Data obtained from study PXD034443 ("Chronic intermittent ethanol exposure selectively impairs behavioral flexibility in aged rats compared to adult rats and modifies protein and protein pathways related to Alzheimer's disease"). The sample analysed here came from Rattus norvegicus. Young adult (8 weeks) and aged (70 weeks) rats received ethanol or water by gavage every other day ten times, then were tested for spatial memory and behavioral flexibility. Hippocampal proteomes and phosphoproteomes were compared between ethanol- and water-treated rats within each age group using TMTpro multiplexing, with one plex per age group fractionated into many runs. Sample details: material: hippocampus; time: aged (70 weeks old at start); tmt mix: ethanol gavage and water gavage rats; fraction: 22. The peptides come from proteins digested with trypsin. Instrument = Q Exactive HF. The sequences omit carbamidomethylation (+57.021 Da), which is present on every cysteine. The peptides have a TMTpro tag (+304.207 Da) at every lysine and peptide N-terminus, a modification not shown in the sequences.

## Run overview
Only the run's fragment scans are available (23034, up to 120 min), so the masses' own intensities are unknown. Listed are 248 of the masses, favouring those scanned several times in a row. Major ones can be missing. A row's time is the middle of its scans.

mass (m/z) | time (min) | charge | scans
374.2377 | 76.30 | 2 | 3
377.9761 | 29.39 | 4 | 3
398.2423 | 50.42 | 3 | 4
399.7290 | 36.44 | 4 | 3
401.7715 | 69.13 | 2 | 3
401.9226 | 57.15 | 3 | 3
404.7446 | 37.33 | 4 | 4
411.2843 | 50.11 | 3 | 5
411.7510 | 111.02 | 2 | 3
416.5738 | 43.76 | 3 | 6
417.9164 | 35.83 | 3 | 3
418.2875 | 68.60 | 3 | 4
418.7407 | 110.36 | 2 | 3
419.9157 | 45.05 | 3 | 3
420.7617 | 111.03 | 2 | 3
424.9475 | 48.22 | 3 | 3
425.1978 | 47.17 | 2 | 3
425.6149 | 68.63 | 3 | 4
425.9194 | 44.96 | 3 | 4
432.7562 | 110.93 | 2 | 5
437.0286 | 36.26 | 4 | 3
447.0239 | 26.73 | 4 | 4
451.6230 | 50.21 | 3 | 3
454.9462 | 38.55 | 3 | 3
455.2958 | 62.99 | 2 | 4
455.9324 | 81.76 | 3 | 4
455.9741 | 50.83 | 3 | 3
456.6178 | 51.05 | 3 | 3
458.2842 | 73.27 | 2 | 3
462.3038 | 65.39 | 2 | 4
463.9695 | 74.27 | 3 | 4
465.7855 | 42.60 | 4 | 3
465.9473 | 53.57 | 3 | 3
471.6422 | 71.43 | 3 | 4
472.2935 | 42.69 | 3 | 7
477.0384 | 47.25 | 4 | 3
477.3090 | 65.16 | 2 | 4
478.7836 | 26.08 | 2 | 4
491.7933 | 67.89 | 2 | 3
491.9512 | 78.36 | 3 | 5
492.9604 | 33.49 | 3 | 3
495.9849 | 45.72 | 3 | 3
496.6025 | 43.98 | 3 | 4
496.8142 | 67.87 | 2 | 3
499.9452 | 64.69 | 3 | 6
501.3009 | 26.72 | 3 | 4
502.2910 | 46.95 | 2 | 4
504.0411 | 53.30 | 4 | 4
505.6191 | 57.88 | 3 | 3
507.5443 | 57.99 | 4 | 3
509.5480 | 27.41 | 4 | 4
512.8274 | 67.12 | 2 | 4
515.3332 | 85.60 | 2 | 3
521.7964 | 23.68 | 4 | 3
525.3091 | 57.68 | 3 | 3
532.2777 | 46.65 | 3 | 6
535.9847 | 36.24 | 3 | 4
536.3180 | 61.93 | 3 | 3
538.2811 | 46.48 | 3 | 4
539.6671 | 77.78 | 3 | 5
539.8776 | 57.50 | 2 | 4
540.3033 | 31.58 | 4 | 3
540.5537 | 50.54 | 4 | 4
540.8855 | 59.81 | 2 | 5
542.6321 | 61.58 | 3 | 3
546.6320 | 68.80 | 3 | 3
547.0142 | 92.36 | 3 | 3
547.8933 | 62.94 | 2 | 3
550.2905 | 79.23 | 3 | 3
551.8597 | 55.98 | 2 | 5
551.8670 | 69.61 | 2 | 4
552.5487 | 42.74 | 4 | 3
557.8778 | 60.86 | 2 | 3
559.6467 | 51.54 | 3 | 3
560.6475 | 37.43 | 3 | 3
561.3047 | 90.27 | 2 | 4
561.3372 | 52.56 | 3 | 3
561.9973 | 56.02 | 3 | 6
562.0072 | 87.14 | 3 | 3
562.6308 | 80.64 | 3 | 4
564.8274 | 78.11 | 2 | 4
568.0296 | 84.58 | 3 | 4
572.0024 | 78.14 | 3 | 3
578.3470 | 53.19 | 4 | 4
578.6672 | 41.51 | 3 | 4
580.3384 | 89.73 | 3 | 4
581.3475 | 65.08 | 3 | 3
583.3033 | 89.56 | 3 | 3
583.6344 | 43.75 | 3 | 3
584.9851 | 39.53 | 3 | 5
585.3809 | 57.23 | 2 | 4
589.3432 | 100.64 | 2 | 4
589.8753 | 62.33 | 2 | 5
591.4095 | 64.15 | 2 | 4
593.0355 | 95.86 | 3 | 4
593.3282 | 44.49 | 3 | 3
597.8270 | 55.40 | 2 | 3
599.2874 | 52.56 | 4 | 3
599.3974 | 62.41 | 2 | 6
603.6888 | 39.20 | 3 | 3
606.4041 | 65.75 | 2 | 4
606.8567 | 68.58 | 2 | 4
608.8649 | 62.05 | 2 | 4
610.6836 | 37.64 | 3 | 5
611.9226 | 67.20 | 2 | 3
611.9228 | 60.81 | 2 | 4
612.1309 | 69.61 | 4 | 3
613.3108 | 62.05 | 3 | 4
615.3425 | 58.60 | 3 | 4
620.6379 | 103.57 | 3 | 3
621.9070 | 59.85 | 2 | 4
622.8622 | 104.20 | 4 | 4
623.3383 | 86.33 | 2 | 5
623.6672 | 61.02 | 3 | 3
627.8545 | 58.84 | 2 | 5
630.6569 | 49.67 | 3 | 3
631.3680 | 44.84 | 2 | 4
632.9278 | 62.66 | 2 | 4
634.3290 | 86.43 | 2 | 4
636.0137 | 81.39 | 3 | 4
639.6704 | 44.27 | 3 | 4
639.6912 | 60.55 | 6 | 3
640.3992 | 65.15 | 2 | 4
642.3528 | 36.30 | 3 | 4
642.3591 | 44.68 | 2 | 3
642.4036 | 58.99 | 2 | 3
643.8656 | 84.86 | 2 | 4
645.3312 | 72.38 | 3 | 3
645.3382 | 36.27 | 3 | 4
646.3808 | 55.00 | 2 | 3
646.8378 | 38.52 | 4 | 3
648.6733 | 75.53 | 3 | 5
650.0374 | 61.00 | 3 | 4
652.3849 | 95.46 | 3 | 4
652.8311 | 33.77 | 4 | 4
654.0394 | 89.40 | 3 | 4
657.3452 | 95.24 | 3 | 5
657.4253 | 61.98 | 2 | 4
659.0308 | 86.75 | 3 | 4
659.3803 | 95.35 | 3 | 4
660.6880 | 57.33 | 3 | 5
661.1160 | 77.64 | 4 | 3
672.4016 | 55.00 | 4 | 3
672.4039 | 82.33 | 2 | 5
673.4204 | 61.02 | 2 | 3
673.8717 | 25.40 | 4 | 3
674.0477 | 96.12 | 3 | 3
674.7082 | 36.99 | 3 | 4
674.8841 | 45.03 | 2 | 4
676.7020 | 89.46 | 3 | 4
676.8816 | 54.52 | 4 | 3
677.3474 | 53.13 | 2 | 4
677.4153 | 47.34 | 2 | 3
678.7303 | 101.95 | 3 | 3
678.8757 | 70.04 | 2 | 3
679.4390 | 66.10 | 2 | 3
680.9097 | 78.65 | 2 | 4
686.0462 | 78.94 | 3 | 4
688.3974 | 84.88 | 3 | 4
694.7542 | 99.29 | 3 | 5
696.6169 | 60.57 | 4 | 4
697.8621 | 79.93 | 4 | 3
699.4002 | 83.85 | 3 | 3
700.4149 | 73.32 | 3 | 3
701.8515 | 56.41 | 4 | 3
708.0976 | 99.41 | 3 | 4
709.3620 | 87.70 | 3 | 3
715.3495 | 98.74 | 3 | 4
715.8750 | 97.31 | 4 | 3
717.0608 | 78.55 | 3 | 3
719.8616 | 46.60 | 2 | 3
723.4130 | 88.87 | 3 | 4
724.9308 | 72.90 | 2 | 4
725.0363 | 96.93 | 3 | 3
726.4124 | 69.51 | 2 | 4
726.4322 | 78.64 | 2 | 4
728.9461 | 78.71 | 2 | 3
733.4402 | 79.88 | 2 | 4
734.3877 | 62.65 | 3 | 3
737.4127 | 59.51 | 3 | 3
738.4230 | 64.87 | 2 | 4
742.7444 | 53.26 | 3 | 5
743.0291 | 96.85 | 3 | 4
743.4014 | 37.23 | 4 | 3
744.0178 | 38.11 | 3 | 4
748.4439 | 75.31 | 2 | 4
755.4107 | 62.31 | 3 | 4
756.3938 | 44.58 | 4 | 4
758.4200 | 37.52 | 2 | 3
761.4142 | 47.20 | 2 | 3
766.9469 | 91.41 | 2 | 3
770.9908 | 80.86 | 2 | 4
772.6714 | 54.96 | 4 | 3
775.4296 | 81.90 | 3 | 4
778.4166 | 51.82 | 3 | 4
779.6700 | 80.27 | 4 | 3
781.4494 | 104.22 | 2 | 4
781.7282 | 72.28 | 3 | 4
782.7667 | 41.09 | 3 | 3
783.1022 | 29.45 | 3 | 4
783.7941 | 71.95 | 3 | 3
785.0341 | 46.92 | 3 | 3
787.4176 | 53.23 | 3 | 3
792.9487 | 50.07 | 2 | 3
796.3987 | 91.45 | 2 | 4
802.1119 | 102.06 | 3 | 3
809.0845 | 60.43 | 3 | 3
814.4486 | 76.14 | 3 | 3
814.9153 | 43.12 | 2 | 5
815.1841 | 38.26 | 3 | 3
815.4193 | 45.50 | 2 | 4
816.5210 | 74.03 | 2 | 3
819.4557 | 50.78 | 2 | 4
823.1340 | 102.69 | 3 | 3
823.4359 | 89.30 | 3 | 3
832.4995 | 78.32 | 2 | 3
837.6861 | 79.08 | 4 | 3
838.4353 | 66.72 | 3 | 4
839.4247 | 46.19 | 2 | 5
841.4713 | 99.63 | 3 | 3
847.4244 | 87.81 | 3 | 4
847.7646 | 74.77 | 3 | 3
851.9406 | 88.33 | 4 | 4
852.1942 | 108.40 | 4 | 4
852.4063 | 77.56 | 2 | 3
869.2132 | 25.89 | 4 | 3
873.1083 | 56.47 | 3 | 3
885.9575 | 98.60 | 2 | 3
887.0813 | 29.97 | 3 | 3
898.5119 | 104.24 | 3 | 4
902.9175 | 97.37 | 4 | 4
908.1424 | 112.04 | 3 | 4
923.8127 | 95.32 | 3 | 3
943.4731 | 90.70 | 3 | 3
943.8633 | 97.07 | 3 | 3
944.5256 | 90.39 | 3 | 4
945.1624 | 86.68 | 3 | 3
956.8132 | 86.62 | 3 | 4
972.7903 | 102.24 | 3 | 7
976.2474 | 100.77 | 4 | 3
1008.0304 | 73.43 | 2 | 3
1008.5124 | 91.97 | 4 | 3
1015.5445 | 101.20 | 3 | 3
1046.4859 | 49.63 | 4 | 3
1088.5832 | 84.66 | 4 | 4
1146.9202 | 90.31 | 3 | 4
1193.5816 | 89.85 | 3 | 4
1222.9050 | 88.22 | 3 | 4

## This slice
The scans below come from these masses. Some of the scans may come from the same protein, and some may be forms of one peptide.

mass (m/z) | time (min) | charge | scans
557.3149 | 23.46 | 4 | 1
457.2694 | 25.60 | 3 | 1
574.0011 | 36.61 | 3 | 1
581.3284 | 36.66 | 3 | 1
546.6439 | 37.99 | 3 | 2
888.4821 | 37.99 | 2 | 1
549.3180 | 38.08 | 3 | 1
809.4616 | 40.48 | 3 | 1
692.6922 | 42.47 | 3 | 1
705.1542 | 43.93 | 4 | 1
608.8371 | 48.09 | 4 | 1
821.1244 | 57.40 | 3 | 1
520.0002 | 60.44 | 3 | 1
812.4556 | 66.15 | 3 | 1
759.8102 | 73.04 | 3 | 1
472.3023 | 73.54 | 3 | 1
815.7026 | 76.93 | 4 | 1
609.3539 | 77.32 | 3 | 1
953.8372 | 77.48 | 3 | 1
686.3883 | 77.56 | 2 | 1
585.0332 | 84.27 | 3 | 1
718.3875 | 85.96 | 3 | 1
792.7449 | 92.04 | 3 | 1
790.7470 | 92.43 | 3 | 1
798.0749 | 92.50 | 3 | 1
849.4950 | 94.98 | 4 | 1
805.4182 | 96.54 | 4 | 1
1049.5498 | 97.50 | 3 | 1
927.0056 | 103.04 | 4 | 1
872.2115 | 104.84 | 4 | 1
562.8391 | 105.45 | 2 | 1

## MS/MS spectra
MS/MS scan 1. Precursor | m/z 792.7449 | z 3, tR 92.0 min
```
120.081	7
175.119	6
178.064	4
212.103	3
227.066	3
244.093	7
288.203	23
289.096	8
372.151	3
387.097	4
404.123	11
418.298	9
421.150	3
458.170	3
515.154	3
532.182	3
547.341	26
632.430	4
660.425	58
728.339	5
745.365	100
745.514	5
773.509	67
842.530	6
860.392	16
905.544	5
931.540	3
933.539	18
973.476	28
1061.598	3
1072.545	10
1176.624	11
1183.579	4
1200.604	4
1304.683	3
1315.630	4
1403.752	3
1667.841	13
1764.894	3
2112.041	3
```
Proposed peptides: {"IELLCQDQVLDPNMDLR": "99%"}
Protein: WD repeat-containing protein 48 (Wdr48, A6I3Y0)
What each peak is: y1 = 175.119 | internal PN = 212.103 | internal QD = 244.093 | y2 = 288.203 | internal CQ = 289.096 | internal QDQ = 372.151 | internal CQD = 404.123 | b1 = 418.298 | internal DPNM = 458.170 | internal CQDQ = 532.182 | b2 = 547.341 | a3 = 632.430 | b3 = 660.425 | y6-NH3 = 728.339 | y6 = 745.365 | a4 = 745.514 | b4 = 773.509 | y7 = 860.392 | a5 = 905.544 | b5 = 933.539 | y8 = 973.476 | b6 = 1061.598 | y9 = 1072.545 | b7 = 1176.624 | y10-NH3 = 1183.579 | y10 = 1200.604 | b8 = 1304.683 | y11 = 1315.630 | b9 = 1403.752

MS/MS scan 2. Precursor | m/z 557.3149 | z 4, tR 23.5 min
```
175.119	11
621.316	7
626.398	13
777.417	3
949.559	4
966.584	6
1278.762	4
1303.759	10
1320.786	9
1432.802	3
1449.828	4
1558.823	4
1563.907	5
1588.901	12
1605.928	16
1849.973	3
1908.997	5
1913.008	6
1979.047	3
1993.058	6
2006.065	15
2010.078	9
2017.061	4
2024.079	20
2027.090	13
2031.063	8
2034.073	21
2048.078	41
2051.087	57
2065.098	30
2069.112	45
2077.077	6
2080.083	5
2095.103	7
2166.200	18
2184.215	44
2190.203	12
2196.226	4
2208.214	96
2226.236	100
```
Proposed peptides: {"GGSDREPTRPSRPILQR": "90%"}
Protein: ubiquitinyl hydrolase 1 (Otud7b, A0A0G2K5N0)
What each peak is: y1 = 175.119 | b4 = 621.316 | y5 = 626.398 | b5 = 777.417 | y8-NH3 = 949.559 | y8 = 966.584 | y11-NH3 = 1303.759 | y11 = 1320.786 | y12-NH3 = 1432.802 | y12 = 1449.828 | y13-NH3 = 1588.901 | y13 = 1605.928 | parent = 2226.236

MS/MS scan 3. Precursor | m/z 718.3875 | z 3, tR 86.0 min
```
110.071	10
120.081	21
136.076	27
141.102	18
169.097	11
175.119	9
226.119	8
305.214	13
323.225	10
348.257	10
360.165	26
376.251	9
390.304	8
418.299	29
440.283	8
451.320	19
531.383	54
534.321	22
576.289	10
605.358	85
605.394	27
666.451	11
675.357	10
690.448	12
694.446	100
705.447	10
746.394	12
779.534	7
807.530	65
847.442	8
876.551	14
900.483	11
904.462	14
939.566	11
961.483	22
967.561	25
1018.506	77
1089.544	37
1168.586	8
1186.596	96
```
Proposed peptides: {"LLYLCPAGGGTAVQWSR": "99%"}
Protein: Immunoglobulin superfamily containing leucine-rich repeat protein 2 (Islr2, M0R4G0)
What each peak is: imm Y = 136.076 | internal PA-CO = 141.102 | internal PA = 169.097 | y1 = 175.119 | internal PAG = 226.119 | tag ion = 305.214 | a1 = 390.304 | b1 = 418.299 | b2 = 531.383 | y4 = 576.289 | a3 = 666.451 | y5 = 675.357 | b3 = 694.446 | y6 = 746.394 | a4 = 779.534 | b4 = 807.530 | y7 = 847.442 | y8 = 904.462 | a5 = 939.566 | y9 = 961.483 | b5 = 967.561 | y10 = 1018.506 | y11 = 1089.544 | y12-H2O = 1168.586 | y12 = 1186.596

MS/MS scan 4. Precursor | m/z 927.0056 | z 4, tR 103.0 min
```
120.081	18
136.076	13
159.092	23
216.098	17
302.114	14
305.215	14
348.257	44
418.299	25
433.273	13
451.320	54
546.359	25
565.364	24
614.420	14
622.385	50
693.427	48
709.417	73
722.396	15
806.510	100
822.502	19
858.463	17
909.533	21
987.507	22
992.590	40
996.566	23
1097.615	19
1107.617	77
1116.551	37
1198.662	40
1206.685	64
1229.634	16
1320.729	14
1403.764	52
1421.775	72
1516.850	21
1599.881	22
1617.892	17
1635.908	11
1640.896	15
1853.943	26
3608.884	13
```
Proposed peptides: {"QIFLWDVNTLTALTASNNTVTTSSLSGNK": "99%"}
Protein: WD repeat-containing protein 48 (Wdr48, A6I3Y0)
What each peak is: imm F = 120.081 | imm W = 159.092 | internal NT = 216.098 | internal WD = 302.114 | tag ion = 305.215 | b1 = 433.273 | y1 = 451.320 | b2 = 546.359 | y2 = 565.364 | y3 = 622.385 | b3 = 693.427 | y4 = 709.417 | b4 = 806.510 | y5 = 822.502 | y6 = 909.533 | b5 = 992.590 | y7 = 996.566 | y8 = 1097.615 | b6 = 1107.617 | y9 = 1198.662 | b7 = 1206.685 | b8 = 1320.729 | b9-H2O = 1403.764 | b9 = 1421.775 | b10-H2O = 1516.850 | b11-H2O = 1617.892 | b11 = 1635.908

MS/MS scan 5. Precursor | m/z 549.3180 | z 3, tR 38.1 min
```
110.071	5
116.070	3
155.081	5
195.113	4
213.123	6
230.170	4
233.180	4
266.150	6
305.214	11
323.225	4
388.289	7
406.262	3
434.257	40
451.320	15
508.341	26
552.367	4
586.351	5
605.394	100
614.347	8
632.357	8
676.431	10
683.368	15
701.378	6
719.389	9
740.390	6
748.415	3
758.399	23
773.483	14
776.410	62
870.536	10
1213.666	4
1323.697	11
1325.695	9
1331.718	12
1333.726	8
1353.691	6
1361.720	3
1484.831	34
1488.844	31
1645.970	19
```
Proposed peptides: {"EPTSGPPAPGK": "99%"}
Protein: Centrosomal protein 170B (Cep170b, D4A1G8)
What each peak is: internal GP = 155.081 | internal PP = 195.113 | internal PPA = 266.150 | tag ion = 305.214 | a1 = 406.262 | b1 = 434.257 | y1 = 451.320 | y2 = 508.341 | y3 = 605.394 | b3-H2O = 614.347 | b3 = 632.357 | y4 = 676.431 | b4-H2O = 701.378 | b4 = 719.389 | a5 = 748.415 | b5-H2O = 758.399 | y5 = 773.483 | b5 = 776.410 | y6 = 870.536

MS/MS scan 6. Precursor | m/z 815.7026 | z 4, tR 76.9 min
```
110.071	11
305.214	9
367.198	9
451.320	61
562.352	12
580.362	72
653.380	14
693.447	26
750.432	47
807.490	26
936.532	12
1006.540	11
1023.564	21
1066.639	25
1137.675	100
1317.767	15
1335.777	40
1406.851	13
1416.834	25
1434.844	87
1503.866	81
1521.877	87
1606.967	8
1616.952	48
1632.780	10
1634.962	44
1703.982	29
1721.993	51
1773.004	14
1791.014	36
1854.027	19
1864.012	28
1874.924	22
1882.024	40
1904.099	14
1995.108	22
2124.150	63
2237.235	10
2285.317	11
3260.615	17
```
Proposed peptides: {"EAEKAPTVSISCLELSENLEK": "99%"}
Protein: Proton-coupled zinc antiporter SLC30A1 (Slc30a1, Q62720)
What each peak is: tag ion = 305.214 | y1 = 451.320 | y2-H2O = 562.352 | y2 = 580.362 | y3 = 693.447 | y4 = 807.490 | y5 = 936.532 | y6-NH3 = 1006.540 | y6 = 1023.564 | b4 = 1066.639 | b5 = 1137.675 | b7-H2O = 1317.767 | b7 = 1335.777 | a8 = 1406.851 | b8-H2O = 1416.834 | b8 = 1434.844 | b9-H2O = 1503.866 | b9 = 1521.877 | a10 = 1606.967 | b10-H2O = 1616.952 | b10 = 1634.962 | b11-H2O = 1703.982 | b11 = 1721.993 | a12 = 1854.027 | b12-H2O = 1864.012 | b12 = 1882.024 | b13 = 1995.108 | b14 = 2124.150 | b15 = 2237.235

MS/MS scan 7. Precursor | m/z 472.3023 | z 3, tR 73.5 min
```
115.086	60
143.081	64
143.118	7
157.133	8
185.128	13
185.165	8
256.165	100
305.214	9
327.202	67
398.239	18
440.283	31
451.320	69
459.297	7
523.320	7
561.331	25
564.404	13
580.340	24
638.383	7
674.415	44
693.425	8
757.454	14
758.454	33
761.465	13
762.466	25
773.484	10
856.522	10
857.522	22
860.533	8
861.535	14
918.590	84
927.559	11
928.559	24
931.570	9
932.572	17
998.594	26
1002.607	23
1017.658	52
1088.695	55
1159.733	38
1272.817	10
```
Proposed peptides: {"FAGISALK": "85%"}
Protein: ATP-dependent (S)-NAD(P)H-hydrate dehydratase (Naxd, D4AAT7)
What each peak is: tag ion = 305.214 | y1 = 451.320 | b2 = 523.320 | y2 = 564.404 | b3 = 580.340 | b4 = 693.425

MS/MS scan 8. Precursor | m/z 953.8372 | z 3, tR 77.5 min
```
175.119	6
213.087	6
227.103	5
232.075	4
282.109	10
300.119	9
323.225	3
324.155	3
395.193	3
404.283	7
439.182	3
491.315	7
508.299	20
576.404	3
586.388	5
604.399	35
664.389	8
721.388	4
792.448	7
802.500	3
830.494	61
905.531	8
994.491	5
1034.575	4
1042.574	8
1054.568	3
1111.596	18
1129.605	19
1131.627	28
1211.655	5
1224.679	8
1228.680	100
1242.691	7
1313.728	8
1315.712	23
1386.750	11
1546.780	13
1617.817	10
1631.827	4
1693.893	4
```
Proposed peptides: {"VSLPEPDSIACASPPELQGVPVHR": "99%"}
Protein: Immunoglobulin superfamily containing leucine-rich repeat protein 2 (Islr2, M0R4G0)
What each peak is: y1 = 175.119 | internal PD = 213.087 | internal PE = 227.103 | internal AC = 232.075 | internal PDS-H2O = 282.109 | internal PDS = 300.119 | internal PEP = 324.155 | b1 = 404.283 | internal PEPD = 439.182 | b2 = 491.315 | y4 = 508.299 | a3 = 576.404 | b3-H2O = 586.388 | b3 = 604.399 | y6 = 664.389 | y7 = 792.448 | a5 = 802.500 | b5 = 830.494 | y8 = 905.531 | y9 = 1034.575 | b7 = 1042.574 | b8-H2O = 1111.596 | b8 = 1129.605 | y10 = 1131.627 | y11-NH3 = 1211.655 | b9-H2O = 1224.679 | y11 = 1228.680 | b9 = 1242.691 | b10 = 1313.728 | y12 = 1315.712 | y13 = 1386.750 | y14 = 1546.780 | y15 = 1617.817 | b13 = 1631.827

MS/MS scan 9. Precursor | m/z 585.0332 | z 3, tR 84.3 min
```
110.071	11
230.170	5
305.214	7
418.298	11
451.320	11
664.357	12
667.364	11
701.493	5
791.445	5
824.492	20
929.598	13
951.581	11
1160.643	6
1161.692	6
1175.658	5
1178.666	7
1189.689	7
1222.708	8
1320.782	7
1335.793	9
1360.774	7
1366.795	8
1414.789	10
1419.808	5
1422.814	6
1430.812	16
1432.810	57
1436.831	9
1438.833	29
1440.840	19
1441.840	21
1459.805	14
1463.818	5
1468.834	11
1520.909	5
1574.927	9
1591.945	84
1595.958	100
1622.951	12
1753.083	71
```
Proposed peptides: {"ILGLLDTHLK + a sodium ion in place of a proton (+21.982 Da) (site open)": "40%"}
Protein: Elongation factor 1-gamma (Eef1g, Q68FR6), if the peptide is right
What each peak is: imm H = 110.071 | tag ion = 305.214 | b1 = 418.298 | y1 = 451.320 | b4 = 701.493 | b6 = 951.581 | a8 = 1161.692 | b8 = 1189.689 | y8 = 1222.708 | y9 = 1335.793 | parent = 1753.083

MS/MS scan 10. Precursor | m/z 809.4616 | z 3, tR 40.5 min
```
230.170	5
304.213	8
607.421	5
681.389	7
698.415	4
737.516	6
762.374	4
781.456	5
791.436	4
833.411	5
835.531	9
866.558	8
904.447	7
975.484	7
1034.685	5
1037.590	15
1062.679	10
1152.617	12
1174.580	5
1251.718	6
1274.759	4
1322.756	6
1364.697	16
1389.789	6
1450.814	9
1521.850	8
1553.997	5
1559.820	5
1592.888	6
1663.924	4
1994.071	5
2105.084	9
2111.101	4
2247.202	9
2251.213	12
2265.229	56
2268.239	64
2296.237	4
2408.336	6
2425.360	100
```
Proposed peptides: {"KEPVPDDSDLDRK": "99%"}
Protein: Cytoplasmic dynein 1 intermediate chain 1 (Dync1i1, Q63100)
What each peak is: y2 2+ = 304.213 | y2 = 607.421 | b1 = 737.516 | y4 = 835.531 | b2 = 866.558 | a4 = 1034.685 | y6 = 1037.590 | b4 = 1062.679 | y7 = 1152.617 | b6 = 1274.759 | y9 = 1364.697 | b7 = 1389.789

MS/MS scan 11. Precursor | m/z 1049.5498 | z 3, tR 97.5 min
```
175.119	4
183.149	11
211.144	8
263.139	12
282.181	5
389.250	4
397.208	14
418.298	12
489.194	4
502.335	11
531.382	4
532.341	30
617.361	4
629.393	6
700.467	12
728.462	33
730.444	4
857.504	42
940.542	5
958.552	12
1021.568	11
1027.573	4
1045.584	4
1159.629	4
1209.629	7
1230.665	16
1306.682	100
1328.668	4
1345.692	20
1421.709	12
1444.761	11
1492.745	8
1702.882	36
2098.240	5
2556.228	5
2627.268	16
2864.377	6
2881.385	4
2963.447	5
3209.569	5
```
Proposed peptides: {"INPVETSNADVPLADPGMYQLDITLR": "99%"}
Protein: Multiple C2 and transmembrane domain-containing protein 1 (Mctp1, D4ABL6)
What each peak is: y1 = 175.119 | internal PL-CO = 183.149 | internal PL = 211.144 | internal PLA = 282.181 | y3 = 389.250 | internal PLAD = 397.208 | b1 = 418.298 | y4 = 502.335 | b2 = 532.341 | y5 = 617.361 | b3 = 629.393 | a4 = 700.467 | b4 = 728.462 | y6 = 730.444 | b5 = 857.504 | b6-H2O = 940.542 | b6 = 958.552 | y8 = 1021.568 | b7-H2O = 1027.573 | b7 = 1045.584 | b8 = 1159.629 | y10 = 1209.629 | b9 = 1230.665 | y11 = 1306.682 | b10-NH3 = 1328.668 | b10 = 1345.692 | y12 = 1421.709 | b11 = 1444.761 | y13 = 1492.745 | y15 = 1702.882

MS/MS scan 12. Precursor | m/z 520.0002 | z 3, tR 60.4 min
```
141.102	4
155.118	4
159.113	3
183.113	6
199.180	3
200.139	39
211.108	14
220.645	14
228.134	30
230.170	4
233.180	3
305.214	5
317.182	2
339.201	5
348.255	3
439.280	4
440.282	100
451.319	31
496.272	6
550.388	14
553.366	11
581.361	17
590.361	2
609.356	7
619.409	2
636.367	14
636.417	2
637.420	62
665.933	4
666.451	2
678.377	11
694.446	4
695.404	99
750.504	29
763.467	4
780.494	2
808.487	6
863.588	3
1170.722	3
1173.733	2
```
Proposed peptides: {"NLYIISVK": "99%"}
Protein: Large ribosomal subunit protein uL14 (Rpl23, P62832)
What each peak is: tag ion = 305.214 | y1 = 451.319 | y2 = 550.388 | y3-H2O = 619.409 | y3 = 637.420 | b3-NH3 = 678.377 | b3 = 695.404 | y4 = 750.504 | a4 = 780.494 | b4 = 808.487 | y5 = 863.588

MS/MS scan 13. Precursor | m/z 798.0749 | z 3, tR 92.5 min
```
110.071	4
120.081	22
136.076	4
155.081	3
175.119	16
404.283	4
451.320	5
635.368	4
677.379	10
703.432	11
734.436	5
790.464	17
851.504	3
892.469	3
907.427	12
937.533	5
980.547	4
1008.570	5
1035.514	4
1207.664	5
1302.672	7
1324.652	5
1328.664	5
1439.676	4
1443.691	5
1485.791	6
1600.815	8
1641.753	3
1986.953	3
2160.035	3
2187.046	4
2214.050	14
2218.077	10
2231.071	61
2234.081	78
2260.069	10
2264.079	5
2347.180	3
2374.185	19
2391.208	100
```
Proposed peptides: {"TTQVPQYILDDFIQNDR and a sodium ion in place of a proton (+21.982 Da), position not fixed by the fragments": "40%"}
Protein: ATP-dependent RNA helicase A (Dhx9, A0A8I6ABZ7), if the peptide is right
What each peak is: imm F = 120.081 | imm Y = 136.076 | y1 = 175.119 | b3 = 635.368 | b4 = 734.436 | y7 = 907.427 | b10 = 1485.791 | b11 = 1600.815 | y13-NH3 = 1641.753 | y16 = 1986.953 | b16 = 2218.077

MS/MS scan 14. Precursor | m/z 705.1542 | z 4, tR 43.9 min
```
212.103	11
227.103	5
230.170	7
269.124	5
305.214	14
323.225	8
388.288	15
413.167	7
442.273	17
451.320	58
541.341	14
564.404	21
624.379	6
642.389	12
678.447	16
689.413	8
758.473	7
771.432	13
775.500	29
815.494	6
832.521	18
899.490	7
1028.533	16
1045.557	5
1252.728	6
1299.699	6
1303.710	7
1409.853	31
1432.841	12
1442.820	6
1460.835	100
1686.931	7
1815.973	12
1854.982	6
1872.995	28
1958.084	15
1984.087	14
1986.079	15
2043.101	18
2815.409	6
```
Proposed peptides: {"HVTEQEKPEEGLGPNIK": "99%"}
Protein: dolichyl-diphosphooligosaccharide--protein glycotransferase (Stt3b, A0ABK0L9F4)
What each peak is: internal PN = 212.103 | internal PE = 227.103 | internal GPN = 269.124 | tag ion = 305.214 | internal PEEG = 413.167 | b1 = 442.273 | y1 = 451.320 | b2 = 541.341 | y2 = 564.404 | b3-H2O = 624.379 | b3 = 642.389 | y3 = 678.447 | y4-NH3 = 758.473 | b4 = 771.432 | y4 = 775.500 | y5-NH3 = 815.494 | y5 = 832.521 | b5 = 899.490 | b6 = 1028.533 | a7 = 1432.841 | b7-H2O = 1442.820 | b7 = 1460.835 | b9 = 1686.931 | b10 = 1815.973 | b11-H2O = 1854.982 | b11 = 1872.995 | a12 = 1958.084 | b12 = 1986.079 | b13 = 2043.101

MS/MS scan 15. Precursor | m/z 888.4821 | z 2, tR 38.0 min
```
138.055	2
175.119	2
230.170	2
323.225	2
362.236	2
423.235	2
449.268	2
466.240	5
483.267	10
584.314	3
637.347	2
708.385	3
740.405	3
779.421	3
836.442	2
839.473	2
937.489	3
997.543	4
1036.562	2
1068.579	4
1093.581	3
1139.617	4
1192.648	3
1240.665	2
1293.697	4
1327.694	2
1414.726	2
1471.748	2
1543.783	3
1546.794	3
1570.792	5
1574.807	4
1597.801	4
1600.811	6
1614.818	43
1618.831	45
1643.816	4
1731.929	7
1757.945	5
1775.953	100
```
Proposed peptides: {"GSSTAAGTVGVTPPGGR": "99%"}
Protein: Multiple C2 and transmembrane domain-containing protein 1 (Mctp1, D4ABL6)
What each peak is: y1 = 175.119 | b1 = 362.236 | b2 = 449.268 | y5-NH3 = 466.240 | y5 = 483.267 | y6 = 584.314 | b4 = 637.347 | b5 = 708.385 | y8 = 740.405 | b6 = 779.421 | b7 = 836.442 | y9 = 839.473 | b8 = 937.489 | y11 = 997.543 | b9 = 1036.562 | y12 = 1068.579 | b10 = 1093.581 | y13 = 1139.617 | b11 = 1192.648 | y14 = 1240.665 | b12 = 1293.697 | y15 = 1327.694 | y16 = 1414.726 | parent = 1775.953

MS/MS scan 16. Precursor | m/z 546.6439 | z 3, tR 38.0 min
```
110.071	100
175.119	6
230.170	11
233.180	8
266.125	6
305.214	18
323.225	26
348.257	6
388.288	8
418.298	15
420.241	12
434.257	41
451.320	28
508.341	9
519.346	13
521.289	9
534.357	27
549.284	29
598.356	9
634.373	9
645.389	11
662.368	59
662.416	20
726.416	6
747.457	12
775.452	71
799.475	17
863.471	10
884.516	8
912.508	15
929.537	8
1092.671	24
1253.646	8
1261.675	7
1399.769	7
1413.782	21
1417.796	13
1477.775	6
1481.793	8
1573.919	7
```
Proposed peptides: {"DELLHQM[Oxidation]K": "99%"}
Protein: Similar to CG31653-PA, isoform CRA_a (Bltp3b, A6IFS5)
What each peak is: imm H = 110.071 | internal HQ = 266.125 | tag ion = 305.214 | b1 = 420.241 | y1 = 451.320 | a2 = 521.289 | y2-CH4SO = 534.357 | b2 = 549.284 | y2 = 598.356 | a3 = 634.373 | b3 = 662.368 | y3-CH4SO = 662.416 | y3 = 726.416 | a4 = 747.457 | b4 = 775.452 | y4-CH4SO = 799.475 | y4 = 863.471 | a5 = 884.516 | b5 = 912.508

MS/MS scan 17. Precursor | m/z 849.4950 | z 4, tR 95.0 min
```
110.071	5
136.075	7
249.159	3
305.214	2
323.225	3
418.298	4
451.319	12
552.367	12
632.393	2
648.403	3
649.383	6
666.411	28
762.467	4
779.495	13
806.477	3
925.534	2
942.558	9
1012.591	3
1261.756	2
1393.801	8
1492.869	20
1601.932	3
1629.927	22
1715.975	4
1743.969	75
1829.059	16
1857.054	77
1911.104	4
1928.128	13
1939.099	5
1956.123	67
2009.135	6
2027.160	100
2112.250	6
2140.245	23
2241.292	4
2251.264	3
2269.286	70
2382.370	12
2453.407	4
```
Proposed peptides: not identified

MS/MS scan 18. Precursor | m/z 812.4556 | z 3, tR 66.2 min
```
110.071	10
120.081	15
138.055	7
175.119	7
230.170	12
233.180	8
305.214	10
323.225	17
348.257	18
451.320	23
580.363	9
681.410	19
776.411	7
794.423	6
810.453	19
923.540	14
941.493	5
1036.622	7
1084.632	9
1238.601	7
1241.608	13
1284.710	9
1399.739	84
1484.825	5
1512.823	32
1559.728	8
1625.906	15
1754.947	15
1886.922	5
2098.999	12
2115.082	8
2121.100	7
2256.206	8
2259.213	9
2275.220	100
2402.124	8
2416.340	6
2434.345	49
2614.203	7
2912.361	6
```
Proposed peptides: {"MKSEAEDILETEK": "99%"}
Protein: Plasminogen receptor (KT) (Plgrkt, D4ACN8)
What each peak is: tag ion = 305.214 | y1 = 451.320 | y2 = 580.363 | y3 = 681.410 | y4 = 810.453 | y5 = 923.540 | y6 = 1036.622 | b4 = 1084.632 | b6 = 1284.710 | b7 = 1399.739 | a8 = 1484.825 | b8 = 1512.823 | b9 = 1625.906 | b10 = 1754.947

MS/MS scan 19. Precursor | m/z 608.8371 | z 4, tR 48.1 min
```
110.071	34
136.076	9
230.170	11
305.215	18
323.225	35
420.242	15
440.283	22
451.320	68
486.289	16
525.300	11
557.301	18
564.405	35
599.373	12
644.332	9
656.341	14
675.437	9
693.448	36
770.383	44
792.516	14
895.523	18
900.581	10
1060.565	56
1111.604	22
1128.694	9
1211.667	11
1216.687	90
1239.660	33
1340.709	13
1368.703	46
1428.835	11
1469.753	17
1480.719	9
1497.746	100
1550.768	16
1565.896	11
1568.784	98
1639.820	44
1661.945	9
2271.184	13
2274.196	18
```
Proposed peptides: none found

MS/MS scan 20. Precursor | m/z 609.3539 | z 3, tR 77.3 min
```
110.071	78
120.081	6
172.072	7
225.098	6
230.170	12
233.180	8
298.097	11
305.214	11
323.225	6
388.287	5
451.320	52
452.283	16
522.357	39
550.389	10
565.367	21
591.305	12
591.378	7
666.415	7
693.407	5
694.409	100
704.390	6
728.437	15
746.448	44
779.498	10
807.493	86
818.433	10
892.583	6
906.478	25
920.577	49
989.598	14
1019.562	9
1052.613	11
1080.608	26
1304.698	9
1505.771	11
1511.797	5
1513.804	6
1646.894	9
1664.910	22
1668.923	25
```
Proposed peptides: {"FLELLCHSAK": "99%"}
Protein: Podocalyxin (Podxl, Q9WTQ2)
What each peak is: imm H = 110.071 | imm F = 120.081 | internal HS = 225.098 | internal CH = 298.097 | tag ion = 305.214 | y1 = 451.320 | b1 = 452.283 | y2 = 522.357 | b2 = 565.367 | y3-H2O = 591.378 | a3 = 666.415 | b3 = 694.409 | y4-H2O = 728.437 | y4 = 746.448 | a4 = 779.498 | b4 = 807.493 | a5 = 892.583 | y5 = 906.478 | b5 = 920.577 | y6 = 1019.562 | a6 = 1052.613 | b6 = 1080.608 | b8 = 1304.698

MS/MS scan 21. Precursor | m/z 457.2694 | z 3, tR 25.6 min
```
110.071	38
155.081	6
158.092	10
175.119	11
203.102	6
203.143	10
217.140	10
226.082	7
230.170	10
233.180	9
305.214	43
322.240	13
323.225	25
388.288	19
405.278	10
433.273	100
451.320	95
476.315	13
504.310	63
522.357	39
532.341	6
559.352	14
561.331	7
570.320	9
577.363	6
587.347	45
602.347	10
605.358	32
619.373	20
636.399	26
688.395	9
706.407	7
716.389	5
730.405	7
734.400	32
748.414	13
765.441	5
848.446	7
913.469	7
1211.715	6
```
Proposed peptides: {"QATENAK": "99%"}
Protein: Elongation factor 1-gamma (Eef1g, Q68FR6)
What each peak is: tag ion = 305.214 | a1 = 405.278 | b1 = 433.273 | y1 = 451.320 | a2 = 476.315 | b2 = 504.310 | y2 = 522.357 | a3 = 577.363 | b3-H2O = 587.347 | b3 = 605.358 | y3-NH3 = 619.373 | y3 = 636.399 | a4 = 706.407 | b4-H2O = 716.389 | b4 = 734.400 | y4-NH3 = 748.414 | y4 = 765.441 | b5 = 848.446

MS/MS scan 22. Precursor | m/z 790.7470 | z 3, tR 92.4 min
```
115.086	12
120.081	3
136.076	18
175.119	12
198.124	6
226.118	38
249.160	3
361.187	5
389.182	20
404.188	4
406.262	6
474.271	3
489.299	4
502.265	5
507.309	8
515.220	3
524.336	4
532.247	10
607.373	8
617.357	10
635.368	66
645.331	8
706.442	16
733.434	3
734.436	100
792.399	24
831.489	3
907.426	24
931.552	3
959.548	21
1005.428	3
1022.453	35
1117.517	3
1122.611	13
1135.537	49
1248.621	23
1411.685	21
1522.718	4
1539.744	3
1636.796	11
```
Proposed peptides: {"TTQVPQYILDDFIQNDR": "99%"}
Protein: ATP-dependent RNA helicase A (Dhx9, A0A8I6ABZ7)
What each peak is: imm F = 120.081 | imm Y = 136.076 | y1 = 175.119 | internal PQ-CO = 198.124 | internal PQ = 226.118 | internal PQY = 389.182 | y3 = 404.188 | b1 = 406.262 | b2-H2O = 489.299 | internal PQYI = 502.265 | b2 = 507.309 | y4-NH3 = 515.220 | y4 = 532.247 | a3 = 607.373 | b3-H2O = 617.357 | b3 = 635.368 | y5 = 645.331 | a4 = 706.442 | b4 = 734.436 | y6 = 792.399 | b5 = 831.489 | y7 = 907.426 | a6 = 931.552 | b6 = 959.548 | y8-NH3 = 1005.428 | y8 = 1022.453 | y9-H2O = 1117.517 | b7 = 1122.611 | y9 = 1135.537 | y10 = 1248.621 | y11 = 1411.685 | y12-NH3 = 1522.718 | y12 = 1539.744 | y13 = 1636.796

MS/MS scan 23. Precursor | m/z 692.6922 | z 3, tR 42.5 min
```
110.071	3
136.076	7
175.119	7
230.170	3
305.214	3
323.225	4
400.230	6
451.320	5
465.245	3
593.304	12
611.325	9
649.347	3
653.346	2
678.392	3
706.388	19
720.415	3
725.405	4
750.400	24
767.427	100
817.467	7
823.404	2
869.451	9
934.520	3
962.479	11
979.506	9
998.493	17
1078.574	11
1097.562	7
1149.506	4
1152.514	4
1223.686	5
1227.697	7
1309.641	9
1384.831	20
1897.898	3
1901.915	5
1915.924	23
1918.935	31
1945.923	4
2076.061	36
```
Proposed peptides: {"CQLYEVPDPNRPQR": "99%"}
Protein: IQ motif and Sec7 domain ArfGEF 2 (Iqsec2, A0A8I6GKX8)
What each peak is: imm Y = 136.076 | y1 = 175.119 | tag ion = 305.214 | y3 = 400.230 | b1 = 465.245 | b2 = 593.304 | y5-NH3 = 653.346 | a3 = 678.392 | b3 = 706.388 | y6-NH3 = 750.400 | y6 = 767.427 | b4 = 869.451 | y8-NH3 = 962.479 | y8 = 979.506 | b5 = 998.493 | y9 = 1078.574 | b6 = 1097.562 | b8 = 1309.641 | parent = 2076.061

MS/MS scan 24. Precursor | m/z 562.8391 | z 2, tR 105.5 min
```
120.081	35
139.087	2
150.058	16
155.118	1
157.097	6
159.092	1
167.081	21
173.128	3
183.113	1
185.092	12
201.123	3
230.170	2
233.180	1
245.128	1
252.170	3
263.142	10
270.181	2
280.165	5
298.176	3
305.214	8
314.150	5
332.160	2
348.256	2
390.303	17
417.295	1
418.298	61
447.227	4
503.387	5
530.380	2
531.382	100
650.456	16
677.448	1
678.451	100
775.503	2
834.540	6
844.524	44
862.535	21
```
Proposed peptides: {"IIFPSIM": "99%"}
Protein: NADH-ubiquinone oxidoreductase chain 4 (Mt-nd4, P05508)
What each peak is: imm F = 120.081 | y1 = 150.058 | internal PS-CO = 157.097 | internal PS-H2O = 167.081 | internal SI-CO = 173.128 | internal SI-H2O = 183.113 | internal PS = 185.092 | internal SI = 201.123 | internal FP = 245.128 | y2 = 263.142 | internal PSI-H2O = 280.165 | internal PSI = 298.176 | tag ion = 305.214 | y3-H2O = 332.160 | a1 = 390.303 | b1 = 418.298 | y4 = 447.227 | a2 = 503.387 | b2 = 531.382 | a3 = 650.456 | b3 = 678.451 | b4 = 775.503 | a5 = 834.540 | b5-H2O = 844.524 | b5 = 862.535

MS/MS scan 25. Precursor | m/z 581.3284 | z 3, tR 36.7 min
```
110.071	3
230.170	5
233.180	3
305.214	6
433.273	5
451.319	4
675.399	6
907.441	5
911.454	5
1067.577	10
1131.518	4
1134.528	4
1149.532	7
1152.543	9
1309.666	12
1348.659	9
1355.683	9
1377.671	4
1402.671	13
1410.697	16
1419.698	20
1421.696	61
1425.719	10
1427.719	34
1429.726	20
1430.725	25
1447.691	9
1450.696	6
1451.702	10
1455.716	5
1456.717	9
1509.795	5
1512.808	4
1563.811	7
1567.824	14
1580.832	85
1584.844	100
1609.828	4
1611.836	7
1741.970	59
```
Proposed peptides: unknown

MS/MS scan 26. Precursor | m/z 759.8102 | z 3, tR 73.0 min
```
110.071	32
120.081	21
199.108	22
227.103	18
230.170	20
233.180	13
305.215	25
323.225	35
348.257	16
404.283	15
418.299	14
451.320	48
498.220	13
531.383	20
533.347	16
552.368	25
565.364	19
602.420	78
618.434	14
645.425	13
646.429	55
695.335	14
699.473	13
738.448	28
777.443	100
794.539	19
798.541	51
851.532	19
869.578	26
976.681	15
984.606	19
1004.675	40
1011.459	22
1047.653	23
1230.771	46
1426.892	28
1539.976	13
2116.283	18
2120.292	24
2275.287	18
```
Proposed peptides: {"GKPLPEPVLWTK": "99%"}
Protein: Cell adhesion molecule 2 (Cadm2, Q1WIM2)
What each peak is: tag ion = 305.215 | y1 = 451.320 | y2 = 552.368 | y3 = 738.448 | b2 = 794.539 | y4 = 851.532 | a4 = 976.681 | b4 = 1004.675 | y6 = 1047.653 | b6 = 1230.771 | b8 = 1426.892 | b9 = 1539.976

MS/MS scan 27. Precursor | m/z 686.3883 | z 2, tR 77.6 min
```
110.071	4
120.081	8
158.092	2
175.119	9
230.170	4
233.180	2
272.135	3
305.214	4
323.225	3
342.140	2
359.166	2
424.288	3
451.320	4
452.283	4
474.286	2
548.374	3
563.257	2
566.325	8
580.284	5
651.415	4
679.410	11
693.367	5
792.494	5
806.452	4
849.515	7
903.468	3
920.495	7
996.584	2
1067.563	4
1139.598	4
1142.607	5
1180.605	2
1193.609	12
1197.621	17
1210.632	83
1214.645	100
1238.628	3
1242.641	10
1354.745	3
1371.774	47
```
Proposed peptides: {"FNIIGFSNR": "99%"}
Protein: Inter-alpha-trypsin inhibitor heavy chain 5 (Itih5, M0RAR2)
What each peak is: imm F = 120.081 | y1-NH3 = 158.092 | y1 = 175.119 | y2-NH3 = 272.135 | tag ion = 305.214 | y3-NH3 = 359.166 | a1 = 424.288 | b1 = 452.283 | y5-NH3 = 563.257 | b2 = 566.325 | y5 = 580.284 | a3 = 651.415 | b3 = 679.410 | y6 = 693.367 | b4 = 792.494 | y7 = 806.452 | b5 = 849.515 | y8-NH3 = 903.468 | y8 = 920.495 | b6 = 996.584 | parent = 1371.774

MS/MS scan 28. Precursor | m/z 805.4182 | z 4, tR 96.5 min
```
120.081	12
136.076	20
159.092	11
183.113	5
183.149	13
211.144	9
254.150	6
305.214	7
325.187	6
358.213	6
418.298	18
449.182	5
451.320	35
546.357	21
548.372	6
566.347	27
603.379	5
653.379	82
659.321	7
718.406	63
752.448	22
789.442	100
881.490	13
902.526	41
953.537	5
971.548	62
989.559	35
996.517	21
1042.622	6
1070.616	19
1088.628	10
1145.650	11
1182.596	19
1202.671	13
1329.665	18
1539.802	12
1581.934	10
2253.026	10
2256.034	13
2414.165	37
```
Proposed peptides: {"LQGDALSVGGYEANPIFWDEVSDK": "99%"}
Protein: Sarcosine dehydrogenase, mitochondrial (Sardh, Q64380)
What each peak is: imm F = 120.081 | imm Y = 136.076 | imm W = 159.092 | internal PI-CO = 183.149 | internal PI = 211.144 | tag ion = 305.214 | internal NPI = 325.187 | internal PIF = 358.213 | b1 = 418.298 | internal FWD = 449.182 | y1 = 451.320 | b2 = 546.357 | y2 = 566.347 | b3 = 603.379 | y3 = 653.379 | internal PIFWD = 659.321 | b4 = 718.406 | y4 = 752.448 | b5 = 789.442 | y5 = 881.490 | b6 = 902.526 | b7-H2O = 971.548 | b7 = 989.559 | y6 = 996.517 | b8-H2O = 1070.616 | b8 = 1088.628 | b9 = 1145.650 | y7 = 1182.596 | b10 = 1202.671 | y8 = 1329.665 | y10 = 1539.802

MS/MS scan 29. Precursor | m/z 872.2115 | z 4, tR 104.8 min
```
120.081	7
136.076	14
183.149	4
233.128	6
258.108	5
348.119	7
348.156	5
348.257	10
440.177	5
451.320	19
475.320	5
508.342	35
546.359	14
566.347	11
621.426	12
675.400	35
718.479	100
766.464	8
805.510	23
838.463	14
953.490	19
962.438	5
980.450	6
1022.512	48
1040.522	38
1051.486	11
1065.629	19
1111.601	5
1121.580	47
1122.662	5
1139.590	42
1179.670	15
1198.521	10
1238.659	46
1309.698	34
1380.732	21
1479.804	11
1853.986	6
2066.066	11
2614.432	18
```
Proposed peptides: {"DSGGETEAM[Oxidation]LLNETVPQWVIDITVDK picked at isotope +1": "55%"}
Protein: WD repeat-containing protein 48 (Wdr48, A6I3Y0), if the peptide is right
What each peak is: y1 = 451.320 | y2 = 566.347 | y4 = 766.464 | b7-H2O = 962.438 | b7 = 980.450 | b8 = 1051.486 | b9 = 1198.521

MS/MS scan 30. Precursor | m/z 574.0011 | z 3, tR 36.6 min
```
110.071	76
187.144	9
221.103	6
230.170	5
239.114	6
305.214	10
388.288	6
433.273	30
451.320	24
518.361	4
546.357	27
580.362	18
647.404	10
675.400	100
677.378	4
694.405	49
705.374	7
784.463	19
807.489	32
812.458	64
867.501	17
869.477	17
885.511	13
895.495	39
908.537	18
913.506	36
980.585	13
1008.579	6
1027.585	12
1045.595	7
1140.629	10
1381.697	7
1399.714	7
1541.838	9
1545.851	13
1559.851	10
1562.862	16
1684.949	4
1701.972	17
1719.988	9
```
Proposed peptides: {"QIEHTLNEK": "99%"}
Protein: cAMP-dependent protein kinase catalytic subunit alpha (Prkaca, P27791) (or a close relative)
What each peak is: imm H = 110.071 | internal HT-H2O = 221.103 | internal HT = 239.114 | tag ion = 305.214 | b1 = 433.273 | y1 = 451.320 | a2 = 518.361 | b2 = 546.357 | y2 = 580.362 | a3 = 647.404 | b3 = 675.400 | y3-NH3 = 677.378 | y3 = 694.405 | a4 = 784.463 | y4 = 807.489 | b4 = 812.458 | a5 = 885.511 | b5-H2O = 895.495 | y5 = 908.537 | b5 = 913.506 | b6-H2O = 1008.579 | y6-H2O = 1027.585 | y6 = 1045.595 | b7 = 1140.629 | parent = 1719.988

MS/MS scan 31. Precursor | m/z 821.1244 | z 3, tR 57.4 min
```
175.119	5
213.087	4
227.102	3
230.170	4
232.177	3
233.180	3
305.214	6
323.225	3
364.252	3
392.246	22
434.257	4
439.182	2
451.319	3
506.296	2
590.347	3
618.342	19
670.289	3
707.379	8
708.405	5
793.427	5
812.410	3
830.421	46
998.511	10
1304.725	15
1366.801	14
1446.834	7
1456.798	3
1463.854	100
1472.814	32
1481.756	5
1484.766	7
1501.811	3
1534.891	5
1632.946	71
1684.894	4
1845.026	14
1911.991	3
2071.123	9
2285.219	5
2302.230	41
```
Proposed peptides: {"SPEPDPAPPKETLTFAR": "99%"}
Protein: Centrosomal protein 170B (Cep170b, D4A1G8)
What each peak is: y1 = 175.119 | internal PD = 213.087 | internal PE = 227.102 | tag ion = 305.214 | a1 = 364.252 | b1 = 392.246 | internal PEPD = 439.182 | a3 = 590.347 | b3 = 618.342 | y6 = 708.405 | b5-H2O = 812.410 | b5 = 830.421 | b7 = 998.511 | y9 = 1366.801 | y10-NH3 = 1446.834 | y10 = 1463.854 | y11 = 1534.891

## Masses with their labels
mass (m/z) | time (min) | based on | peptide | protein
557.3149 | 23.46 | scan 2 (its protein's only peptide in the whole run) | GGSDREPTRPSRPILQR | Otud7b (rests on one peptide)
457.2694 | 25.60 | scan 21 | QATENAK | Eef1g
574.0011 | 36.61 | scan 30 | QIEHTLNEK | Prkaca (or a close relative)
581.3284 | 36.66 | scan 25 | unknown | -
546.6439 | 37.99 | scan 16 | DELLHQM[Oxidation]K | Bltp3b
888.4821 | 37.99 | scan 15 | GSSTAAGTVGVTPPGGR | Mctp1
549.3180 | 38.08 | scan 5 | EPTSGPPAPGK | Cep170b
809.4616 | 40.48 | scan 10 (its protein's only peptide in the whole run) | KEPVPDDSDLDRK | Dync1i1 (rests on one peptide)
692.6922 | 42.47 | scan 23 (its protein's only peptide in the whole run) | CQLYEVPDPNRPQR | Iqsec2 (rests on one peptide)
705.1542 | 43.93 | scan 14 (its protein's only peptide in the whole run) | HVTEQEKPEEGLGPNIK | Stt3b (rests on one peptide)
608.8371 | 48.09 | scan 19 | unknown | -
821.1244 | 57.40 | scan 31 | SPEPDPAPPKETLTFAR | Cep170b
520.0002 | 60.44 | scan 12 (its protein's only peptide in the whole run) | NLYIISVK | Rpl23 (rests on one peptide)
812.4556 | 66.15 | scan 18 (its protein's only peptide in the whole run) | MKSEAEDILETEK | Plgrkt (rests on one peptide)
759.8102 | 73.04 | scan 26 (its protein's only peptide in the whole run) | GKPLPEPVLWTK | Cadm2 (rests on one peptide)
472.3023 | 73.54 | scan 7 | FAGISALK | Naxd
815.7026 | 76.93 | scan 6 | EAEKAPTVSISCLELSENLEK | Slc30a1
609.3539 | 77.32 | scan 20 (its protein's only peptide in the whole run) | FLELLCHSAK | Podxl (rests on one peptide)
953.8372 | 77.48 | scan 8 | VSLPEPDSIACASPPELQGVPVHR | Islr2
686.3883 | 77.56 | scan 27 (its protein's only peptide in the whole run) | FNIIGFSNR | Itih5 (rests on one peptide)
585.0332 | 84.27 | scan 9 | ILGLLDTHLK, carrying a sodium ion in place of a proton (+21.982 Da) at an undetermined site (only a guess) | Eef1g, if the peptide is right
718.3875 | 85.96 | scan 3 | LLYLCPAGGGTAVQWSR | Islr2
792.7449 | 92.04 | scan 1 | IELLCQDQVLDPNMDLR | Wdr48
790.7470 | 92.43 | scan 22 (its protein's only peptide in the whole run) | TTQVPQYILDDFIQNDR | Dhx9 (rests on one peptide)
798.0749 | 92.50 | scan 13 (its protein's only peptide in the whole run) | TTQVPQYILDDFIQNDR + a sodium ion in place of a proton (+21.982 Da) (site open) (only a guess) | Dhx9, if the peptide is right (rests on one peptide)
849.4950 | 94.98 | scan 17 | unknown | -
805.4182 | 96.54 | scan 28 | LQGDALSVGGYEANPIFWDEVSDK | Sardh
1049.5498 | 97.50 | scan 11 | INPVETSNADVPLADPGMYQLDITLR | Mctp1
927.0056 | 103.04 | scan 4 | QIFLWDVNTLTALTASNNTVTTSSLSGNK | Wdr48
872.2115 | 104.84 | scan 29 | DSGGETEAM[Oxidation]LLNETVPQWVIDITVDK picked at isotope +1 (uncertain) | Wdr48, if the peptide is right
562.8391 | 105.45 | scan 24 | IIFPSIM | Mt-nd4

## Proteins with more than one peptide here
- Scans 1 and 4: 2 peptides of WD repeat-containing protein 48 (Wdr48, A6I3Y0). These scans cover residues 140-168 and 638-654 of its 712 residues. Scan 29 may belong here too.
- Scans 3 and 8: 2 peptides of Immunoglobulin superfamily containing leucine-rich repeat protein 2 (Islr2, M0R4G0). These scans cover residues 202-225 and 530-546 of its 746 residues.
- Scans 5 and 31: 2 peptides of Centrosomal protein 170B (Cep170b, D4A1G8). These scans cover residues 843-859 and 866-876 of its 1575 residues.
- Scans 11 and 15: 2 peptides of Multiple C2 and transmembrane domain-containing protein 1 (Mctp1, D4ABL6). These scans cover residues 130-146 and 236-261 of its 946 residues.